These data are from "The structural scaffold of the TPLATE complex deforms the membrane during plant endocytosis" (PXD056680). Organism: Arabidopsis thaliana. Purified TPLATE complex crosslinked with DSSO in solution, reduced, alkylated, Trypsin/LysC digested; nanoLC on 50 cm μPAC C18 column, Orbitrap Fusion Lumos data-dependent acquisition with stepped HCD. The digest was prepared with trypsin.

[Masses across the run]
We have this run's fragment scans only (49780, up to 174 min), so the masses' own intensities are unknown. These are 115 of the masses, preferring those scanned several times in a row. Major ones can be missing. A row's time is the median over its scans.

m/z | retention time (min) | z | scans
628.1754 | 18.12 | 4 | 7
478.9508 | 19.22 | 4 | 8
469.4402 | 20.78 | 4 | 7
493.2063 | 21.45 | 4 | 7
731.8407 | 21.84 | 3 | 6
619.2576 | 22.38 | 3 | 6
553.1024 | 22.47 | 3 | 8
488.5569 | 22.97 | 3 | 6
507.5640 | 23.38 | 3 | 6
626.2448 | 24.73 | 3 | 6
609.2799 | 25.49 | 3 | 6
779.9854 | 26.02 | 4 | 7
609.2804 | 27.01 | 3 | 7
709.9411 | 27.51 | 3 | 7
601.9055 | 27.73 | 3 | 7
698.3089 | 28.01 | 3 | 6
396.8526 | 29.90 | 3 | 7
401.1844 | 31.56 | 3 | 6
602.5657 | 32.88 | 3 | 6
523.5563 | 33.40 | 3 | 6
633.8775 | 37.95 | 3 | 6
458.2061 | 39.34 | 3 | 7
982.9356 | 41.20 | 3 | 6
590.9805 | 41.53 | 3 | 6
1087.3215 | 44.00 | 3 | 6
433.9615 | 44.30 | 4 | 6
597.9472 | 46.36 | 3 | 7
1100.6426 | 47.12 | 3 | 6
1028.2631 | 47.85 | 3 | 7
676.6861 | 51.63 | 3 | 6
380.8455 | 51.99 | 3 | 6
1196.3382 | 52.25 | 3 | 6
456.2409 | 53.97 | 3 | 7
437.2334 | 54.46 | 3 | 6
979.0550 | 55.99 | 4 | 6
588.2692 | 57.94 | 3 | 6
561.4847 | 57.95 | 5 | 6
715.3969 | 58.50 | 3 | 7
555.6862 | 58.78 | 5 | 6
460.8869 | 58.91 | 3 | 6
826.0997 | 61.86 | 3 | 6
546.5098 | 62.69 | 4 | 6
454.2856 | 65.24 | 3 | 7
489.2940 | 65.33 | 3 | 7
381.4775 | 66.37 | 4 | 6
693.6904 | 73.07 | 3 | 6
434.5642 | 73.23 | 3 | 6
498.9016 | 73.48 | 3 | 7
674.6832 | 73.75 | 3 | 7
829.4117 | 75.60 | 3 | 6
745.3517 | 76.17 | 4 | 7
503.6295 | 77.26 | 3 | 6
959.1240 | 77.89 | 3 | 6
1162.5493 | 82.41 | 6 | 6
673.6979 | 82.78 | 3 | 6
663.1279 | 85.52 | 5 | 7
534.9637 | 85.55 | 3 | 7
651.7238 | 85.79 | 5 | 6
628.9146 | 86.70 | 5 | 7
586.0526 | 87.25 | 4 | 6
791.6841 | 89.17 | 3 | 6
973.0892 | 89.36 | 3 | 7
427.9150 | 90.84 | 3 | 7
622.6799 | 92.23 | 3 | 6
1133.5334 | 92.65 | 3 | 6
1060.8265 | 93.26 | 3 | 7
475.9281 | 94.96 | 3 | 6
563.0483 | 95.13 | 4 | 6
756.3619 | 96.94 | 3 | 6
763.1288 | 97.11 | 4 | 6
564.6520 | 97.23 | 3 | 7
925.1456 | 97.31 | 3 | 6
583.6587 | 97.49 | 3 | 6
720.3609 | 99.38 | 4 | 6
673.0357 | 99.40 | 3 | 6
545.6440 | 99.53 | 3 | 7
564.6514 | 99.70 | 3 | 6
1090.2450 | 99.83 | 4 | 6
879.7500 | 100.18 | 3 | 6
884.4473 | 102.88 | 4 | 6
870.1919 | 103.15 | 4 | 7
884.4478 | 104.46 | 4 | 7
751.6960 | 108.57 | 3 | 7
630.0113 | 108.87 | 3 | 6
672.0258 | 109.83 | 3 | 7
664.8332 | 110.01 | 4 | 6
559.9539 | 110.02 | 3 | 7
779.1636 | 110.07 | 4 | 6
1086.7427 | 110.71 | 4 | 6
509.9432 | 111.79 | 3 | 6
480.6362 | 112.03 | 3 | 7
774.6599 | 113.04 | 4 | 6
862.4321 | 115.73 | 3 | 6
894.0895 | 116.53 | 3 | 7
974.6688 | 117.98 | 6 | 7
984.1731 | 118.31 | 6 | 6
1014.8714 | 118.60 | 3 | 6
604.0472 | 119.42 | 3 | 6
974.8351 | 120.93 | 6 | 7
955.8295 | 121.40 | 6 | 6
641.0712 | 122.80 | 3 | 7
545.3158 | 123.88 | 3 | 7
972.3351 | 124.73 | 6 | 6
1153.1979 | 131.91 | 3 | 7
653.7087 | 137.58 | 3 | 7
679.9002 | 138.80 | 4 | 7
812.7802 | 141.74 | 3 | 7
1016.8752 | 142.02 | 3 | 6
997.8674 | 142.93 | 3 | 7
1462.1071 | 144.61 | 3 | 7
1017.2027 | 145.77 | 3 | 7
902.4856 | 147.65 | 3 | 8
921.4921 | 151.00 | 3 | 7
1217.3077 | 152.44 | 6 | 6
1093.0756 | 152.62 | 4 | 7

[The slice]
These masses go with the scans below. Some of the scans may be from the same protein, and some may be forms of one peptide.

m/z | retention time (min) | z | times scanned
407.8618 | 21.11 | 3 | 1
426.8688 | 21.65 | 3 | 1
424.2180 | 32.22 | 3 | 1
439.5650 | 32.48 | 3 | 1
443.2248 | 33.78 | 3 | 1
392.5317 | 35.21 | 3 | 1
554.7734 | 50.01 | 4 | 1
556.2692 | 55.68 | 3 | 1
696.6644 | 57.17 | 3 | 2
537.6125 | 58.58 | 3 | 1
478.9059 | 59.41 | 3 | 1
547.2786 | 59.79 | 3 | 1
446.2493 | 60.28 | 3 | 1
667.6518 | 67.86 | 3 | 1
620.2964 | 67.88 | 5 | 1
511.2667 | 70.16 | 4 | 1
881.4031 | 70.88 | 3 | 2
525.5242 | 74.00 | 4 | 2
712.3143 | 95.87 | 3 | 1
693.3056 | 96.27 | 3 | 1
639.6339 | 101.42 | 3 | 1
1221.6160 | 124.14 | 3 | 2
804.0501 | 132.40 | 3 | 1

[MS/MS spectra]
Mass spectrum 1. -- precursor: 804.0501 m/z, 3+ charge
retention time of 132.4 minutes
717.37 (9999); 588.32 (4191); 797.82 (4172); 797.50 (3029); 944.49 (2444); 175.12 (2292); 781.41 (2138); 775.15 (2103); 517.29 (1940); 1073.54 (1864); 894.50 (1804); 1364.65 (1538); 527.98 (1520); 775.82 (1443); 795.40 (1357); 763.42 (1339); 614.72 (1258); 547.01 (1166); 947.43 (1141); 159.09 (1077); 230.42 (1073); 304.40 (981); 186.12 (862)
Matched peaks:
175.12,y1
517.29,y4
588.32,y5
717.37,y6
944.49,y8
1073.54,y9
1364.65,y12
159.09,imm(W)
Peptide: GGGDFIDDGLVGSFENIEAGWVR [0.90]

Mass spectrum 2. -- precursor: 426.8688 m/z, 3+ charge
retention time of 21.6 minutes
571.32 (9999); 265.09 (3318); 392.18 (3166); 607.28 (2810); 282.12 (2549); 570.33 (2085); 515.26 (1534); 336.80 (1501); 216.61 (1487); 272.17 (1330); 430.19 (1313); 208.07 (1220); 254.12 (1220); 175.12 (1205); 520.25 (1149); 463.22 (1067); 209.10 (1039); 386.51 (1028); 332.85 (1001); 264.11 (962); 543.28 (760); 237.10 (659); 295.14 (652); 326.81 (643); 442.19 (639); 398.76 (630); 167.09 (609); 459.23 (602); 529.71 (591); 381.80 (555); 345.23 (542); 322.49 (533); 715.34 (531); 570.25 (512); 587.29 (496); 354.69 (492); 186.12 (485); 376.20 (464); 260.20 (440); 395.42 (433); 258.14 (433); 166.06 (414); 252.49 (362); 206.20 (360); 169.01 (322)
Matched peaks:
175.12,y1
463.22,y4
520.25,y5
607.28,y6
186.12,b1
430.19,b3
543.28,b4
295.14,y6-H2O^2+
Peptide: [+57.0215]-KEDIESGSNSR [0.35]; else K[+57.0215]EDIESGSNSR [0.15]; else KED[+57.0215]IESGSNSR [0.15]
The peaks do not settle the modification site.

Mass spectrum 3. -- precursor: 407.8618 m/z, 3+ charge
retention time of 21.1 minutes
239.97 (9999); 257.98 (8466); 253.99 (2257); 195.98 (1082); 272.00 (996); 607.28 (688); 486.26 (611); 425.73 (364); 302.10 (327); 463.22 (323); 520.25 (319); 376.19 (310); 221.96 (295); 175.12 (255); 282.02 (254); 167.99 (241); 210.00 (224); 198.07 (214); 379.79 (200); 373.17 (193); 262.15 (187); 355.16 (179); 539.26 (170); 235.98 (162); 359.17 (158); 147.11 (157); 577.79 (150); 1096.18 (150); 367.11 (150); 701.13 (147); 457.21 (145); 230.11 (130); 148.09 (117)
Matched peaks:
175.12,y1
262.15,y2
376.19,y3
463.22,y4
520.25,y5
607.28,y6
373.17,b3
486.26,b4
359.17,y3-NH3
355.16,b3-H2O
Peptide: KEDIESGSNSR [0.90]

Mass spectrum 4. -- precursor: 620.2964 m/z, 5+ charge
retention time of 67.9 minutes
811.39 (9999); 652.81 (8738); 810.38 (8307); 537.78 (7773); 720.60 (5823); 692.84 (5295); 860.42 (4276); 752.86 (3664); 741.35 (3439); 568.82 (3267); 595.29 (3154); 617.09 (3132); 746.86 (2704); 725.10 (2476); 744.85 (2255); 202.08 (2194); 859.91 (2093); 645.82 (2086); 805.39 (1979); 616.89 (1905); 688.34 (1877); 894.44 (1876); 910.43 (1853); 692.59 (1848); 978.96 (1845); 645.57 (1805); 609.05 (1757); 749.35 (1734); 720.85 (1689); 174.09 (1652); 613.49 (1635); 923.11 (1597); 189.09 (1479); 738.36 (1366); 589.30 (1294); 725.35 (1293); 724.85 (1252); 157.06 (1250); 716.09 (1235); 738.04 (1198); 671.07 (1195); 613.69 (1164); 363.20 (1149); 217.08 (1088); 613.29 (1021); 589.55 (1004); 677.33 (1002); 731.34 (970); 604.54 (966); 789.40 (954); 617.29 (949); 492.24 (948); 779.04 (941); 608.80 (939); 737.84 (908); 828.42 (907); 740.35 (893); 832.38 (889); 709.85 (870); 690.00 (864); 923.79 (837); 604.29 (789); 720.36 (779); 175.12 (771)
Matched peaks:
175.12,y1
363.20,y3
492.24,y4
789.40,y7
537.78,y9^2+
595.29,y10^2+
652.81,y11^2+
752.86,y13^2+
810.38,y14^2+
859.91,y15^2+
910.43,y16^2+
978.96,y17^2+
741.35,y19^3+
779.04,y20^3+
811.39,y21^3+
860.42,y22^3+
923.11,y24^3+
202.08,b2
731.34,b13-NH3^2+
832.38,b15-NH3^2+
174.09,a2
616.89,prec-NH3^5+
189.09,int ST
217.08,int SE
617.09,prec-NH3^5+ isotope
617.29,prec-NH3^5+ 2nd isotope
Peptide: NSESTFPLHQHTVDSLDDERPSIETSR [0.99]

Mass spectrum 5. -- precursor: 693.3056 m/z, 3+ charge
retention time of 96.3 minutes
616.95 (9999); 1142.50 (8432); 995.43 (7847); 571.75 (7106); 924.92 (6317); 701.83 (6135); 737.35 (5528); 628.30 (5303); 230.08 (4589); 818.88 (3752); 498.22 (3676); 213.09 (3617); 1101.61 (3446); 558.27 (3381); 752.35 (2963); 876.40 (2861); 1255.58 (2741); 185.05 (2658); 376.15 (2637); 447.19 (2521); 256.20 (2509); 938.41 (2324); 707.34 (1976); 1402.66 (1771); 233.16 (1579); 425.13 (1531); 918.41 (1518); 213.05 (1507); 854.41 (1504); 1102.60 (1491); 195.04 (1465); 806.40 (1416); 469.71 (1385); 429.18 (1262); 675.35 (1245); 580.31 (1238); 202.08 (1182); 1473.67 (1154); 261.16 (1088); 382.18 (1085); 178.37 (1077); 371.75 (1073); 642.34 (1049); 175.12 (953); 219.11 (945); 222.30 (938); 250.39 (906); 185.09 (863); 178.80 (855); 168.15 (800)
Matched peaks:
175.12,y1
558.27,y4
752.35,y6
938.41,y8
469.71,y8^2+
995.43,y9
498.22,y9^2+
1142.50,y10
571.75,y10^2+
1255.58,y11
628.30,y11^2+
1402.66,y12
701.83,y12^2+
737.35,y13^2+
818.88,y14^2+
876.40,y15^2+
924.92,y16^2+
616.95,y16^3+
230.08,b2
213.05,b2-NH3
425.13,b4-NH3
202.08,a2
185.09,int PD-CO
213.09,int PD
219.11,int AF
233.16,int FL-CO
261.16,int FL
376.15,int PDY
382.18,int YAF
447.19,int PDYA
Peptide: DNPDYAFLFGGEGHGYYR [0.99]

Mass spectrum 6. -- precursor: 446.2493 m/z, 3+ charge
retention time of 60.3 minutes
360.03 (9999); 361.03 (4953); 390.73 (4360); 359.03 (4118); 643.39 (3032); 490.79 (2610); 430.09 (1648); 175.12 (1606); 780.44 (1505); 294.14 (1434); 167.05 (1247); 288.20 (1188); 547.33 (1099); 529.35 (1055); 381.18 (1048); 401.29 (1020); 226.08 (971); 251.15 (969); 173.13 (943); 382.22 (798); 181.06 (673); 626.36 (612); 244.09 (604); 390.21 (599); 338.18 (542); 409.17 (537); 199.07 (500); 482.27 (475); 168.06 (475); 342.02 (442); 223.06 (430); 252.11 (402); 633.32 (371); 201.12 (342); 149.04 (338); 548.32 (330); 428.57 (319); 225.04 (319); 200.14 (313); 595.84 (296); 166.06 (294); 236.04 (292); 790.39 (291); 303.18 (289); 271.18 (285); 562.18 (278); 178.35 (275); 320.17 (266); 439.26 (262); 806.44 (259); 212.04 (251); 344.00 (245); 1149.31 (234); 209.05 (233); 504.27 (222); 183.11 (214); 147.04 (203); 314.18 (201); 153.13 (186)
Matched peaks:
175.12,y1
288.20,y2
401.29,y3
529.35,y4
643.39,y5
780.44,y6
390.73,y6^2+
490.79,y8^2+
547.33,y9^2+
244.09,b2
271.18,y2-NH3
626.36,y5-NH3
382.22,y6-NH3^2+
482.27,y8-NH3^2+
595.84,y10-NH3^2+
226.08,b2-H2O
790.39,b7-H2O
320.17,int SLH-H2O
338.18,int SLH
Peptide: ENLSLHNQLIR [0.99]

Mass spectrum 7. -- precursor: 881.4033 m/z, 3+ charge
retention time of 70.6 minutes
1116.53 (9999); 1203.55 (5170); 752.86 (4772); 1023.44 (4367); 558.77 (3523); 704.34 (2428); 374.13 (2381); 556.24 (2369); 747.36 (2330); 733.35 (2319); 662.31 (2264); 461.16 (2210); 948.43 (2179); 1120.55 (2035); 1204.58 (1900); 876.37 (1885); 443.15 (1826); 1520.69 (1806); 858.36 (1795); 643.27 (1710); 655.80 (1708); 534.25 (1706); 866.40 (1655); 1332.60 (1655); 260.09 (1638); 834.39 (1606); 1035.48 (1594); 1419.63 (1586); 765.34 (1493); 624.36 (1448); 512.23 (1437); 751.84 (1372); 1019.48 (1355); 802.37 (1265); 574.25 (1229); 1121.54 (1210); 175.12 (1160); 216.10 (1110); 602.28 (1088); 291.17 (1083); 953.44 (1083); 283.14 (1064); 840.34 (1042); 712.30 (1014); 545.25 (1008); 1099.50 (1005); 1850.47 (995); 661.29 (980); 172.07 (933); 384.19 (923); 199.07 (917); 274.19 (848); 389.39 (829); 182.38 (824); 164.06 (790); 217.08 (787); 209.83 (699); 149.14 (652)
Matched peaks:
291.17,y3
534.25,y5
662.31,y6
733.35,y7
834.39,y8
948.43,y9
1019.48,y10
1116.53,y11
558.77,y11^2+
1203.55,y12
602.28,y12^2+
1332.60,y13
1419.63,y14
1520.69,y15
260.09,b2
374.13,b3
461.16,b4
574.25,b5
661.29,b6
876.37,b8
1023.44,b9
1099.50,y11-NH3
751.84,y15-H2O^2+
443.15,b4-H2O
556.24,b5-H2O
643.27,b6-H2O
858.36,b8-H2O
199.07,int SE-H2O
216.10,int SQ
217.08,int SE
283.14,int PAN
Peptide: [+57.0215]-SDNSLSSQFVTSESPANTAQQDSGK [0.70]

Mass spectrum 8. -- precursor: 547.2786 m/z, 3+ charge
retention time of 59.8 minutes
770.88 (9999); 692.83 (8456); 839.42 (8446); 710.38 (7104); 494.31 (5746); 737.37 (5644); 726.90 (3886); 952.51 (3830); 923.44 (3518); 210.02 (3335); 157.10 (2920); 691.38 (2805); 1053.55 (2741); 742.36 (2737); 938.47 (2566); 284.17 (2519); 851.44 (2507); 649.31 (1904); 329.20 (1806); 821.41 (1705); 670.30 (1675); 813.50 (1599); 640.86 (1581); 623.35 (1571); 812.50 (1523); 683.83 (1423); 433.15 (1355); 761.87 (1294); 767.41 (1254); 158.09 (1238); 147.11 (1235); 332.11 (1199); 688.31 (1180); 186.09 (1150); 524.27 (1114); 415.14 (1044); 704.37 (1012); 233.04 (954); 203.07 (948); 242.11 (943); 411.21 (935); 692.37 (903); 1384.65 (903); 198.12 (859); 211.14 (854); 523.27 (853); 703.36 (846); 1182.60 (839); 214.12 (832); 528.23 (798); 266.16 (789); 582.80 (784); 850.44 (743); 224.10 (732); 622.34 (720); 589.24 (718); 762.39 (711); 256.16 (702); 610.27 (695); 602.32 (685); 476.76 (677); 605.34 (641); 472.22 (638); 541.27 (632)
Matched peaks:
147.11,y1
284.17,y2
494.31,y4
623.35,y5
710.38,y6
839.42,y7
952.51,y8
476.76,y8^2+
1053.55,y9
1182.60,y10
649.31,y11^2+
1384.65,y12
692.83,y12^2+
742.36,y13^2+
770.88,y14^2+
157.10,b2
256.16,b3
688.31,b7
266.16,y2-H2O
605.34,y5-H2O
692.37,y6-H2O
821.41,y7-H2O
411.21,y7-H2O^2+
582.80,y10-H2O^2+
683.83,y12-H2O^2+
761.87,y14-H2O^2+
670.30,b7-H2O
541.27,prec-H2O^3+
203.07,int SD
211.14,int PL
332.11,int SDE
433.15,int SDET
Peptide: VGVSDETLESEPLHK [0.99]

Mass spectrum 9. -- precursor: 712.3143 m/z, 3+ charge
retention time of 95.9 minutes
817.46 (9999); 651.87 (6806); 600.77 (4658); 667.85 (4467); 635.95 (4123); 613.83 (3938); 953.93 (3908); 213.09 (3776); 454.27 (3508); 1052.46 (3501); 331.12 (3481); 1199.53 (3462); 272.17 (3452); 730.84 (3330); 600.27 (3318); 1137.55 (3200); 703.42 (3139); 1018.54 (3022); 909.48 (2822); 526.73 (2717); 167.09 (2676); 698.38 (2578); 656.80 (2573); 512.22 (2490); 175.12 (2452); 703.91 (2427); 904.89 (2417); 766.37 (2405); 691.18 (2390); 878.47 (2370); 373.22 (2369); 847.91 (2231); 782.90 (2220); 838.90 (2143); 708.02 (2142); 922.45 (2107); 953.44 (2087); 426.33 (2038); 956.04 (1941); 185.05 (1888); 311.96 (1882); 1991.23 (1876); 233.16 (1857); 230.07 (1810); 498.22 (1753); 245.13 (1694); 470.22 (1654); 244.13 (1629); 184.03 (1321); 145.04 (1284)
Matched peaks:
175.12,y1
498.22,y8^2+
1052.46,y9
526.73,y9^2+
1199.53,y10
600.27,y10^2+
656.80,y11^2+
904.89,y15^2+
953.44,y16^2+
635.95,y16^3+
230.07,b2
600.77,y10^2+ isotope
Peptide: DNPDYAFLFGGEGH[+57.0215]GYYR [0.30]; else DNPDYAFLFGGE[+57.0215]GHGYYR [0.05]
The peaks do not settle the modification site.

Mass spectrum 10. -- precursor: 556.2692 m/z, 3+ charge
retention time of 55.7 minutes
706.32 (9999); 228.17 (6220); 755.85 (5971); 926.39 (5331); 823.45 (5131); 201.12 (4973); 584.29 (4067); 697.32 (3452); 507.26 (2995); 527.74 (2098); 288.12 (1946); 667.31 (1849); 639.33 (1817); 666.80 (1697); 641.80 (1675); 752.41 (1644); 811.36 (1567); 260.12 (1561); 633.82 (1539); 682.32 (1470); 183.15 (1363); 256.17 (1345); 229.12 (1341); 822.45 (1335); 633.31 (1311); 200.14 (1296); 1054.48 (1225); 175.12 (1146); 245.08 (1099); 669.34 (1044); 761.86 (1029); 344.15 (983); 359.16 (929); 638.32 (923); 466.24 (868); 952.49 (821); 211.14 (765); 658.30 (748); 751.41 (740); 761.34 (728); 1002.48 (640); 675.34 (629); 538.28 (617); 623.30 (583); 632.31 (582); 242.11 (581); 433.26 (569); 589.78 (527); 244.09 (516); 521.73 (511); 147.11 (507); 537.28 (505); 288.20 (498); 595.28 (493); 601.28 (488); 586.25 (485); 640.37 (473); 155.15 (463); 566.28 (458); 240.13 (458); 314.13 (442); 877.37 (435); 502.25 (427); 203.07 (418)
Matched peaks:
175.12,y1
466.24,y3
595.28,y4
682.32,y5
811.36,y6
926.39,y7
1054.48,y8
527.74,y8^2+
584.29,y9^2+
641.80,y10^2+
706.32,y11^2+
755.85,y12^2+
256.17,b2
601.28,b10^2+
697.32,y11-H2O^2+
228.17,a2
201.12,int VE-CO
229.12,int VE
245.08,int ED
344.15,int VED
Peptide: [+57.0215]-VVEDLKDESEQYR [0.70]

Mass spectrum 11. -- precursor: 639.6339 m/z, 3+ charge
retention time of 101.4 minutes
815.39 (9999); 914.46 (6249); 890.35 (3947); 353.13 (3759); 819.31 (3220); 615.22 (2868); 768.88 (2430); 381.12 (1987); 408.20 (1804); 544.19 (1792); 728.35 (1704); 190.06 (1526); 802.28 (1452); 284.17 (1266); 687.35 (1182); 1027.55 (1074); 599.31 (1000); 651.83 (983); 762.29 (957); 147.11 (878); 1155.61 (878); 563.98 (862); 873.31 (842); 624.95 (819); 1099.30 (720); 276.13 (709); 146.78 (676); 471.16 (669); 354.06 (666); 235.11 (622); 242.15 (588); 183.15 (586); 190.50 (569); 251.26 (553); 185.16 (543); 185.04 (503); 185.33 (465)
Matched peaks:
147.11,y1
284.17,y2
599.31,y5
728.35,y6
815.39,y7
408.20,y7^2+
914.46,y8
1027.55,y9
1155.61,y11
651.83,y12^2+
687.35,y13^2+
768.88,y14^2+
381.12,b2
544.19,b3
615.22,b4
762.29,b5
819.31,b6
890.35,b7
190.06,a1
353.13,a2
235.11,int YA
242.15,int GAL
276.13,int AFG
Peptide: [+57.0215]-C[+57.0215]YYAFGALVSEDLSHK [0.75]

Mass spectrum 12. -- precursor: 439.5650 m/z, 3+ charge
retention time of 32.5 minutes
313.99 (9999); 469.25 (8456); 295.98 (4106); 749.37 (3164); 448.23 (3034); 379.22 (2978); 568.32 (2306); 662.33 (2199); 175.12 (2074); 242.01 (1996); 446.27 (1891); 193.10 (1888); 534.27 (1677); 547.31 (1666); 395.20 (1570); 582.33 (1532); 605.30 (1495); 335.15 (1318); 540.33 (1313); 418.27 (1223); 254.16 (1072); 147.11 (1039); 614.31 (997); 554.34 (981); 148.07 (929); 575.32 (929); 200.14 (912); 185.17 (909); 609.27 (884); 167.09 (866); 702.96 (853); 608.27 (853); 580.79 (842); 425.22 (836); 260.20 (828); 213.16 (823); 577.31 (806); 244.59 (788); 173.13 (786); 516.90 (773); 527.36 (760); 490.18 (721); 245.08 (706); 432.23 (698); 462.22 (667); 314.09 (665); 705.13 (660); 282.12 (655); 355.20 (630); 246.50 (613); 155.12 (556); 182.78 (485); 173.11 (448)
Matched peaks:
147.11,y1
260.20,y2
418.27,y4
547.31,y5
662.33,y6
749.37,y7
580.79,y11^2+
254.16,b2
355.20,b3
469.25,b4
568.32,b5
540.33,a5
Peptide: RPTNVSDEGTLK [0.99]

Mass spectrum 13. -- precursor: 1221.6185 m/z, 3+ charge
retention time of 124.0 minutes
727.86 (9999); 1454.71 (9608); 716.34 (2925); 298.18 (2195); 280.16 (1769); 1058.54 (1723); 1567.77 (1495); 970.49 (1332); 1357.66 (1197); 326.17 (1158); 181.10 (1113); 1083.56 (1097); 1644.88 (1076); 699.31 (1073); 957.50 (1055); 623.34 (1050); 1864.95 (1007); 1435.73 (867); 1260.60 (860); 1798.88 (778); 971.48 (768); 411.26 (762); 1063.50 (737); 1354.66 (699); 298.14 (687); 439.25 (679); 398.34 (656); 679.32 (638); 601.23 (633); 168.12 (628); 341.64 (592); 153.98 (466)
Matched peaks:
957.50,y8
1058.54,y9
1260.60,y11
1357.66,y12
1454.71,y13
727.86,y13^2+
1567.77,y14
1864.95,y17
716.34,b7
1063.50,b10
1798.88,b17
699.31,b7-NH3
280.16,int SPL-H2O
298.18,int SPL
326.17,int PLD
439.25,int PLDI
Peptide: [+43.0058]-MQIGSGVPYSPLSPLDIPTVIPPSDTPQSEVLER [0.30]

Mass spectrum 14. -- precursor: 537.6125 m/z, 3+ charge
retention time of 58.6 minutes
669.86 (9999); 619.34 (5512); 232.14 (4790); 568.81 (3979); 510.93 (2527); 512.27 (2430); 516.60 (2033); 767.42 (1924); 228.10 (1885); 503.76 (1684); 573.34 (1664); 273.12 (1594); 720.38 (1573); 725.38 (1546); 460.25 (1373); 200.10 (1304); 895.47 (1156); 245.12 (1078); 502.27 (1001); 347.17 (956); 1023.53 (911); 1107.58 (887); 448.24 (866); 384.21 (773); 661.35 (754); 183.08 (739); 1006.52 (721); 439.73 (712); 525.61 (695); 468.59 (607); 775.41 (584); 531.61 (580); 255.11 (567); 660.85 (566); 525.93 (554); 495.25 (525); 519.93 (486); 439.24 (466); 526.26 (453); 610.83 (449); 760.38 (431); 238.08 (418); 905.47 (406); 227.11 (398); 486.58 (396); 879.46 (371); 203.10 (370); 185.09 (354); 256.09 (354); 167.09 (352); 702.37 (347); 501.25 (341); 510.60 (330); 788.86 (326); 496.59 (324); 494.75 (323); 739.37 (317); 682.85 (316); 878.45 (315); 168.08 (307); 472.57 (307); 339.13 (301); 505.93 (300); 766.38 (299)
Matched peaks:
460.25,y4
1023.53,y8
512.27,y8^2+
568.81,y9^2+
619.34,y10^2+
669.86,y11^2+
273.12,b2
503.76,y8-NH3^2+
610.83,y10-NH3^2+
660.85,y11-H2O^2+
661.35,y11-NH3^2+
725.38,y12-NH3^2+
255.11,b2-H2O
256.09,b2-NH3
245.12,a2
531.61,prec-H2O^3+
185.09,int TT-H2O
203.10,int TT
Peptide: [+57.0215]-SQTTLRYFPDGIR [0.35]

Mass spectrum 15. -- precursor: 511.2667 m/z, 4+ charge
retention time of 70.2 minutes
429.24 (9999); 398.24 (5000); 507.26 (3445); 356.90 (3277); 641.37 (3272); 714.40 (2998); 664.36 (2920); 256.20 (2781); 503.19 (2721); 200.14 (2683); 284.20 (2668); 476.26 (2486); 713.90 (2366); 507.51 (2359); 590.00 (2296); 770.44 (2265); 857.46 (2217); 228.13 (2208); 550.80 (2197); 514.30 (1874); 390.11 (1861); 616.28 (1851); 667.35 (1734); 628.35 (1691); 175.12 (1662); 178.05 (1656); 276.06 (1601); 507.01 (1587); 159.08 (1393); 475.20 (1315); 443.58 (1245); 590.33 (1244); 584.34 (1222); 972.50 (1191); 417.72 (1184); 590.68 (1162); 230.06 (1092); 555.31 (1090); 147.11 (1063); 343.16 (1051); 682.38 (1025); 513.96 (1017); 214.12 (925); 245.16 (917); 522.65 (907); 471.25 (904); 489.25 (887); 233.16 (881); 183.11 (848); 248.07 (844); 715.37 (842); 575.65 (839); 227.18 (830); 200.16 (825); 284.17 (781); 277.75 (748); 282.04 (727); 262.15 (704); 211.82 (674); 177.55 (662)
Matched peaks:
147.11,y1
857.46,y7
429.24,y7^2+
972.50,y8
550.80,y9^2+
664.36,y11^2+
713.90,y12^2+
476.26,y12^3+
770.44,y13^2+
513.96,y13^3+
276.06,b2
390.11,b3
503.19,b4
616.28,b5
248.07,a2
475.20,a4
507.01,prec-NH3^4+
471.25,int NLKD
507.26,prec-NH3^4+ isotope
507.51,prec-NH3^4+ 2nd isotope
514.30,y13^3+ isotope
714.40,y12^2+ isotope
Peptide: C[+57.0215]DNLLVNLKDPSRPIC[+57.0215]K [0.99]

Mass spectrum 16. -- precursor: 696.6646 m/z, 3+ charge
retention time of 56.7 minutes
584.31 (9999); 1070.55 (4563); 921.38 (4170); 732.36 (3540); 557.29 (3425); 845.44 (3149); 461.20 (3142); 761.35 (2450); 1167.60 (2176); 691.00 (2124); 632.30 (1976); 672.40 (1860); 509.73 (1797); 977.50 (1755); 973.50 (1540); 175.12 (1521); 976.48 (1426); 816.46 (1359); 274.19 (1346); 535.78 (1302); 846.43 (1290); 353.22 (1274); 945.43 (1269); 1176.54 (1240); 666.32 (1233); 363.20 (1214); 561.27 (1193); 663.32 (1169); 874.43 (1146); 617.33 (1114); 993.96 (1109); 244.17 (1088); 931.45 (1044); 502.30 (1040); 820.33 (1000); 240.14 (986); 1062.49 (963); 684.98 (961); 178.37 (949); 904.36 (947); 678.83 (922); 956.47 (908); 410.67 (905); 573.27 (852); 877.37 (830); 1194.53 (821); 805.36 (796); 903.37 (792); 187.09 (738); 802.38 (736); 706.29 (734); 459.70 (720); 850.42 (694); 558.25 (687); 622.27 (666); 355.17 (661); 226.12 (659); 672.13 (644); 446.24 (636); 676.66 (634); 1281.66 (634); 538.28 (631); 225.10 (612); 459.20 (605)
Matched peaks:
175.12,y1
274.19,y2
502.30,y4
617.33,y5
732.36,y6
845.44,y7
973.50,y8
1070.55,y9
535.78,y9^2+
1167.60,y10
584.31,y10^2+
1281.66,y11
945.43,y16^2+
993.96,y17^2+
921.38,b8
461.20,b8^2+
509.73,b9^2+
558.25,b10^2+
622.27,b11^2+
678.83,b12^2+
956.47,y8-NH3
903.37,b8-H2O
904.36,b8-NH3
691.00,prec-NH3^3+
226.12,int PQ
666.32,int PPQIDD
706.29,int PGNDH[+57.0215]Q
Peptide: TPGNDH[+57.0215]QNPPQIDDVEVR [0.60]; else TPGND[+57.0215]HQNPPQIDDVEVR [0.05]
The peaks do not settle the modification site.

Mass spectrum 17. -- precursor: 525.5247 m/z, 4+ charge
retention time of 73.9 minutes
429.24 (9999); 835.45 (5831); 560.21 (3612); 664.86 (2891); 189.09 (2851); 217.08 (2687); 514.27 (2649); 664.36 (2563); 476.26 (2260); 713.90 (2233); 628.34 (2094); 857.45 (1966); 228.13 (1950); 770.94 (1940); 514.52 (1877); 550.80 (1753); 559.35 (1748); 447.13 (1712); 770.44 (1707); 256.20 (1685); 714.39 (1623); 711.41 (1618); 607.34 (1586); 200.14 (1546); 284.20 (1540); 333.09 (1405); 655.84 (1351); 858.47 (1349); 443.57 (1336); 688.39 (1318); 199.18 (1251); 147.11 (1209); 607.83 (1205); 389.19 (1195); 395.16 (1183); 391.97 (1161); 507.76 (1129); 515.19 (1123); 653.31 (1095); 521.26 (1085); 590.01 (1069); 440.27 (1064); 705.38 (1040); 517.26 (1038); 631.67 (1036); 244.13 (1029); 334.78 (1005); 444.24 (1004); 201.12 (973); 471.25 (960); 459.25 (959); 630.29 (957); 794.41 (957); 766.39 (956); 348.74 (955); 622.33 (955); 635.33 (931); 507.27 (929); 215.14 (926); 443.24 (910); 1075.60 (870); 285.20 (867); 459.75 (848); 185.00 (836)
Against scan 15, this peptide measures about 57.03 Da heavier. Shared peaks include that scan's y1, y7, y7^2+, y9^2+, y11^2+, y12^2+, y12^3+ and y13^2+. Shifted by that mass: that scan's b2 to 333.09.
Matched peaks:
147.11,y1
857.45,y7
429.24,y7^2+
550.80,y9^2+
607.34,y10^2+
664.36,y11^2+
443.24,y11^3+
713.90,y12^2+
476.26,y12^3+
770.44,y13^2+
333.09,b2
447.13,b3
560.21,b4
655.84,y11-NH3^2+
705.38,y12-NH3^2+
521.26,prec-NH3^4+
443.57,y11^3+ isotope
664.86,y11^2+ isotope
770.94,y13^2+ isotope
Peptide: [+57.0215]-C[+57.0215]DNLLVNLKDPSRPIC[+57.0215]K [0.70]

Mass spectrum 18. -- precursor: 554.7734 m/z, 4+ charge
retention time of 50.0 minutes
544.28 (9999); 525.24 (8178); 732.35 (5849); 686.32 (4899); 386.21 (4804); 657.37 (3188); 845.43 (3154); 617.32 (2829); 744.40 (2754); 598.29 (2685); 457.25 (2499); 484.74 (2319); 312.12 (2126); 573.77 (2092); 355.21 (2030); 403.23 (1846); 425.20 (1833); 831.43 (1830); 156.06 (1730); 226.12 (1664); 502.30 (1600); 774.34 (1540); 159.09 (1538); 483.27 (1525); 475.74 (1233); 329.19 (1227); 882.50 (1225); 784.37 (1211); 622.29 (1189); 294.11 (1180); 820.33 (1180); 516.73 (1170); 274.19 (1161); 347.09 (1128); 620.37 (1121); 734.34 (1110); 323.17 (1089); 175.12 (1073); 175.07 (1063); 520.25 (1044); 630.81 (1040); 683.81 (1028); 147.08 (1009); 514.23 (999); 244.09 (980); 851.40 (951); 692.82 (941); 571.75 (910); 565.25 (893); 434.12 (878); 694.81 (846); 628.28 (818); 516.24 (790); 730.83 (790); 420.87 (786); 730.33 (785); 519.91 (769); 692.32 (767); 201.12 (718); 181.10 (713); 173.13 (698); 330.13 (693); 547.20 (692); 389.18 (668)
Matched peaks:
175.12,y1
274.19,y2
403.23,y3
502.30,y4
617.32,y5
732.35,y6
845.43,y7
525.24,b9^2+
573.77,b10^2+
622.29,b11^2+
686.32,b12^2+
851.40,y14-NH3^2+
516.24,b9-H2O^2+
516.73,b9-NH3^2+
565.25,b10-NH3^2+
323.17,int PPQ
330.13,int DDV
Peptide: KTPGNDH[+57.0215]QNPPQIDDVEVR [0.40]; else [+57.0215]-KTPGNDHQNPPQIDDVEVR [0.20]; else K[+57.0215]TPGNDHQNPPQIDDVEVR [0.05]; else KTPGND[+57.0215]HQNPPQIDDVEVR [0.05]
The peaks do not settle the modification site.

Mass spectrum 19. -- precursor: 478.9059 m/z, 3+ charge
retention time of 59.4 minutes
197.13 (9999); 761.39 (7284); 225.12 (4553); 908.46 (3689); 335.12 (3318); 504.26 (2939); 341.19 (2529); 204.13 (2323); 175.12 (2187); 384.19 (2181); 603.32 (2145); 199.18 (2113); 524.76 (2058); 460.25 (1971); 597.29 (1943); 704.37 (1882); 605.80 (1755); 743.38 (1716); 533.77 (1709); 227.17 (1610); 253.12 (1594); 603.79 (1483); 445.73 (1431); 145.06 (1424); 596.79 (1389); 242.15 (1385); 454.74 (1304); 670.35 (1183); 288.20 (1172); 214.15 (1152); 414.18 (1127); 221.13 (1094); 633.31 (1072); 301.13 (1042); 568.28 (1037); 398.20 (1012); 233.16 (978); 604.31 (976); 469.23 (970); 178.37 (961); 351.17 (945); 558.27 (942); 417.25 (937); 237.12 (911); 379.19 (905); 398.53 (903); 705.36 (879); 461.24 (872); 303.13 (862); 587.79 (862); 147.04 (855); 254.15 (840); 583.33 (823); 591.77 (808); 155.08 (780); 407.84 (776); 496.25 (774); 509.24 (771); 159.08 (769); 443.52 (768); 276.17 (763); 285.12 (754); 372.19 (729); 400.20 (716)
Matched peaks: no assignments
Peptide: unknown

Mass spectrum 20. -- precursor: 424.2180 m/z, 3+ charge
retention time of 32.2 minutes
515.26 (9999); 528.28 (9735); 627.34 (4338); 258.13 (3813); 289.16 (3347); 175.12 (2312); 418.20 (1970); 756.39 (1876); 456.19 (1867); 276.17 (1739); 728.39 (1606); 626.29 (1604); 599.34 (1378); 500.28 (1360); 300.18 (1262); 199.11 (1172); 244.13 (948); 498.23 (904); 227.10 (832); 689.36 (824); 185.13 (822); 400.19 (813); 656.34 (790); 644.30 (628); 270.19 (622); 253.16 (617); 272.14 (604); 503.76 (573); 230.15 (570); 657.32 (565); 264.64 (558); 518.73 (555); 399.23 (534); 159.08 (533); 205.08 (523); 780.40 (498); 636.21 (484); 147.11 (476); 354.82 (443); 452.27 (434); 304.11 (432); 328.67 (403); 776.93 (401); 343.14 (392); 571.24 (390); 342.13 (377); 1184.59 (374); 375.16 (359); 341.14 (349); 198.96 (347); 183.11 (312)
Matched peaks:
175.12,y1
289.16,y2
418.20,y3
515.26,y4
258.13,y4^2+
644.30,y5
270.19,b2
399.23,b3
528.28,b4
264.64,b4^2+
627.34,b5
756.39,b6
272.14,y2-NH3
400.19,y3-H2O
498.23,y4-NH3
626.29,y5-H2O
253.16,b2-NH3
500.28,a4
728.39,a6
199.11,int EP-CO
227.10,int EP
341.14,int PEN
Peptide: IREEVEPENR [0.99]

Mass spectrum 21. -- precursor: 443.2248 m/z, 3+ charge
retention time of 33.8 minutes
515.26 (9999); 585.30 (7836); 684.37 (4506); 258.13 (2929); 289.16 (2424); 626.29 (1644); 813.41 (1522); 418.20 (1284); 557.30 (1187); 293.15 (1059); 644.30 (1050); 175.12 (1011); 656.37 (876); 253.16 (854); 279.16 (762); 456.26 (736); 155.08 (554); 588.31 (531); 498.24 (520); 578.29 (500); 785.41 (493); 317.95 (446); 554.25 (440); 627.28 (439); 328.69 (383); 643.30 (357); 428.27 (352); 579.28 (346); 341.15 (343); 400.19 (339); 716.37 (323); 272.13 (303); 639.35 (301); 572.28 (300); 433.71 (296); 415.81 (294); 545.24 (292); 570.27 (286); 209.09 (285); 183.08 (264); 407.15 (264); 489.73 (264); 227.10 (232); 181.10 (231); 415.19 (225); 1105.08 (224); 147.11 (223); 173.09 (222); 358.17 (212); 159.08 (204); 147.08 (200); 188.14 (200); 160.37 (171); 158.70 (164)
Compared with scan 20, this peptide measures about 57.02 Da heavier. Recurring here: scan 20's y1, y2, y3, y4, y4^2+ and y5. Shifted by that mass, divided by the ion's charge: that scan's b3 to 456.26, b4 to 585.30, b4^2+ to 293.15, b5 to 684.37, b6 to 813.41.
Matched peaks:
175.12,y1
289.16,y2
418.20,y3
515.26,y4
258.13,y4^2+
644.30,y5
579.28,y9^2+
456.26,b3
585.30,b4
293.15,b4^2+
684.37,b5
813.41,b6
272.13,y2-NH3
400.19,y3-H2O
626.29,y5-H2O
570.27,y9-H2O^2+
557.30,a4
656.37,a5
785.41,a6
209.09,int EP-H2O
227.10,int EP
415.19,int REE
Peptide: [+57.0215]-IREEVEPENR [0.75]; else IRE[+57.0215]EVEPENR [0.15]
The peaks do not settle the modification site.

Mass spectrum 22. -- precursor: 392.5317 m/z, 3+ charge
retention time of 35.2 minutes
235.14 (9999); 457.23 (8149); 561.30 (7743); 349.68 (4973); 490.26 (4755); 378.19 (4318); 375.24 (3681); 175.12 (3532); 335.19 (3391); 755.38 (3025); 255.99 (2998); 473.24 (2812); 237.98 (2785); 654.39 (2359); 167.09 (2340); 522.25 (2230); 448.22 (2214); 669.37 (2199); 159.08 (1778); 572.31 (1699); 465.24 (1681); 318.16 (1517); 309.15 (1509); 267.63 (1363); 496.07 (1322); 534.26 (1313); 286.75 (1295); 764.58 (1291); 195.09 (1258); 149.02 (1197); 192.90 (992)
Matched peaks:
175.12,y1
375.24,y3
490.26,y4
561.30,y5
349.68,y6^2+
755.38,y7
378.19,y7^2+
457.23,y9^2+
473.24,y4-NH3
448.22,y9-H2O^2+
235.14,a2
159.08,int GT
167.09,int GH-CO
195.09,int GH
Peptide: YVGTGHADLSR [0.99]

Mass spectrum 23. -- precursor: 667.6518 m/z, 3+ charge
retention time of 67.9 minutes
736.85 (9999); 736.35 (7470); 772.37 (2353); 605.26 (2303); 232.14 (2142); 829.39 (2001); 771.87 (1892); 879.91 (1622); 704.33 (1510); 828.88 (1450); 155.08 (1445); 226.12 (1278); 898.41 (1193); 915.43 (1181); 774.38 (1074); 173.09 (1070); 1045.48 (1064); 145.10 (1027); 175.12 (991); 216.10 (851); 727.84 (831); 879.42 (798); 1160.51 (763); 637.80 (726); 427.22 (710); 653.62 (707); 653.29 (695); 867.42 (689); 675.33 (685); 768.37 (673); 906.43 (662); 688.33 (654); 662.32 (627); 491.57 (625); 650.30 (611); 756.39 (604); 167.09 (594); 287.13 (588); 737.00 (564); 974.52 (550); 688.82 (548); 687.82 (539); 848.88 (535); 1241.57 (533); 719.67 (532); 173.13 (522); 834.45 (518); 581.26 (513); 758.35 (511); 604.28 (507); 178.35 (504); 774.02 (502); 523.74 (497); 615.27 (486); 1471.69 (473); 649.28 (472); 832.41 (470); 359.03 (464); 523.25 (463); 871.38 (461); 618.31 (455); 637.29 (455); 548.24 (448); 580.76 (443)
Matched peaks:
175.12,y1
232.14,y2
548.24,y5
605.26,y6
704.33,y7
898.41,y8
1045.48,y9
523.25,y9^2+
1160.51,y10
580.76,y10^2+
637.29,y11^2+
687.82,y12^2+
1471.69,y13
736.35,y13^2+
771.87,y14^2+
828.88,y15^2+
879.42,y16^2+
173.09,b2
727.84,y13-NH3^2+
906.43,y17-NH3^2+
155.08,b2-H2O
226.12,b3-H2O
145.10,a2
216.10,int TN
287.13,int ATN
427.22,int PTLD
768.37,int PTLDFH[+57.0215]
523.74,y9^2+ isotope
581.26,y10^2+ isotope
736.85,y13^2+ isotope
772.37,y14^2+ isotope
829.39,y15^2+ isotope
879.91,y16^2+ isotope
Peptide: ATATNAPTLDFH[+57.0215]VGSNDGR [0.90]

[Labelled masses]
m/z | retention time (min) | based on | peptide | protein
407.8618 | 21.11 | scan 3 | KEDIESGSNSR | Uncharacterized protein (A0A178V8C7)
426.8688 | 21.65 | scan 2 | [+57.0215]-KEDIESGSNSR (only a guess) | Uncharacterized protein (A0A178V8C7), if the peptide is right
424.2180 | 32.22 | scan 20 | IREEVEPENR | RAF20
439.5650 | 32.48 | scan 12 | RPTNVSDEGTLK | Uncharacterized protein (A0A178V8C7)
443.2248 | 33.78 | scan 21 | [+57.0215]-IREEVEPENR (site uncertain) | RAF20
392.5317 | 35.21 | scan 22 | YVGTGHADLSR | At3g23325 (or a close relative)
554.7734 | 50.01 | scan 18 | KTPGNDH[+57.0215]QNPPQIDDVEVR (only a guess) | RAF20, if the peptide is right
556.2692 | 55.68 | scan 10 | [+57.0215]-VVEDLKDESEQYR (uncertain) | hypothetical protein (A0A654GF01), if the peptide is right
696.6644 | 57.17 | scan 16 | TPGNDH[+57.0215]QNPPQIDDVEVR (uncertain) | RAF20, if the peptide is right
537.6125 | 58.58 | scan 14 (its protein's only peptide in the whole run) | [+57.0215]-SQTTLRYFPDGIR (only a guess) | non-specific serine/threonine protein kinase (A0A654FDB7), if the peptide is right (rests on one peptide)
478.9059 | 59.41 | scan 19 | not assigned | -
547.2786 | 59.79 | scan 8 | VGVSDETLESEPLHK | RAF20
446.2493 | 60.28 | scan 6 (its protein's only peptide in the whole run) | ENLSLHNQLIR | hypothetical protein (A0A7G2EAU4) (rests on one peptide)
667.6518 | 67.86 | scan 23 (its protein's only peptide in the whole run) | ATATNAPTLDFH[+57.0215]VGSNDGR | Serine/arginine repetitive matrix protein (A0A178VYY7) (rests on one peptide)
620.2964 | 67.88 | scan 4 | NSESTFPLHQHTVDSLDDERPSIETSR | Uncharacterized protein (A0A178V8C7)
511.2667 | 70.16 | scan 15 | C[+57.0215]DNLLVNLKDPSRPIC[+57.0215]K | RAF20
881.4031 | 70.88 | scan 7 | [+57.0215]-SDNSLSSQFVTSESPANTAQQDSGK (uncertain) | RAF20, if the peptide is right
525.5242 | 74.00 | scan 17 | [+57.0215]-C[+57.0215]DNLLVNLKDPSRPIC[+57.0215]K (uncertain) | RAF20, if the peptide is right
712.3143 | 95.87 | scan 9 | DNPDYAFLFGGEGH[+57.0215]GYYR (only a guess) | SWAP1, if the peptide is right
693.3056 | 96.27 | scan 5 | DNPDYAFLFGGEGHGYYR | SWAP1
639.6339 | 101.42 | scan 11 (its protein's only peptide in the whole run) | [+57.0215]-C[+57.0215]YYAFGALVSEDLSHK (uncertain) | MORF8, if the peptide is right (rests on one peptide)
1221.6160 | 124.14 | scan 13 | [+43.0058]-MQIGSGVPYSPLSPLDIPTVIPPSDTPQSEVLER (only a guess) | SWAP1, if the peptide is right
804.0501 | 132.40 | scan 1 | GGGDFIDDGLVGSFENIEAGWVR | ASE1

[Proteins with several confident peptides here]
- Scans 3, 4 and 12: 3 peptides of Uncharacterized protein (AXX17_At3g44550, A0A178V8C7). These scans cover residues 703-713, 1053-1079 and 1296-1307 of its 2221 residues. Scan 2 may belong here too.
- Scans 8, 15, 20 and 21: 3 peptides of RAF-like serine/threonine-protein kinase 20 (RAF20, Q9SAJ2). These scans cover residues 517-526, 711-725 and 1096-1112 of its 1248 residues. Scans 7, 16, 17 and 18 may belong here too.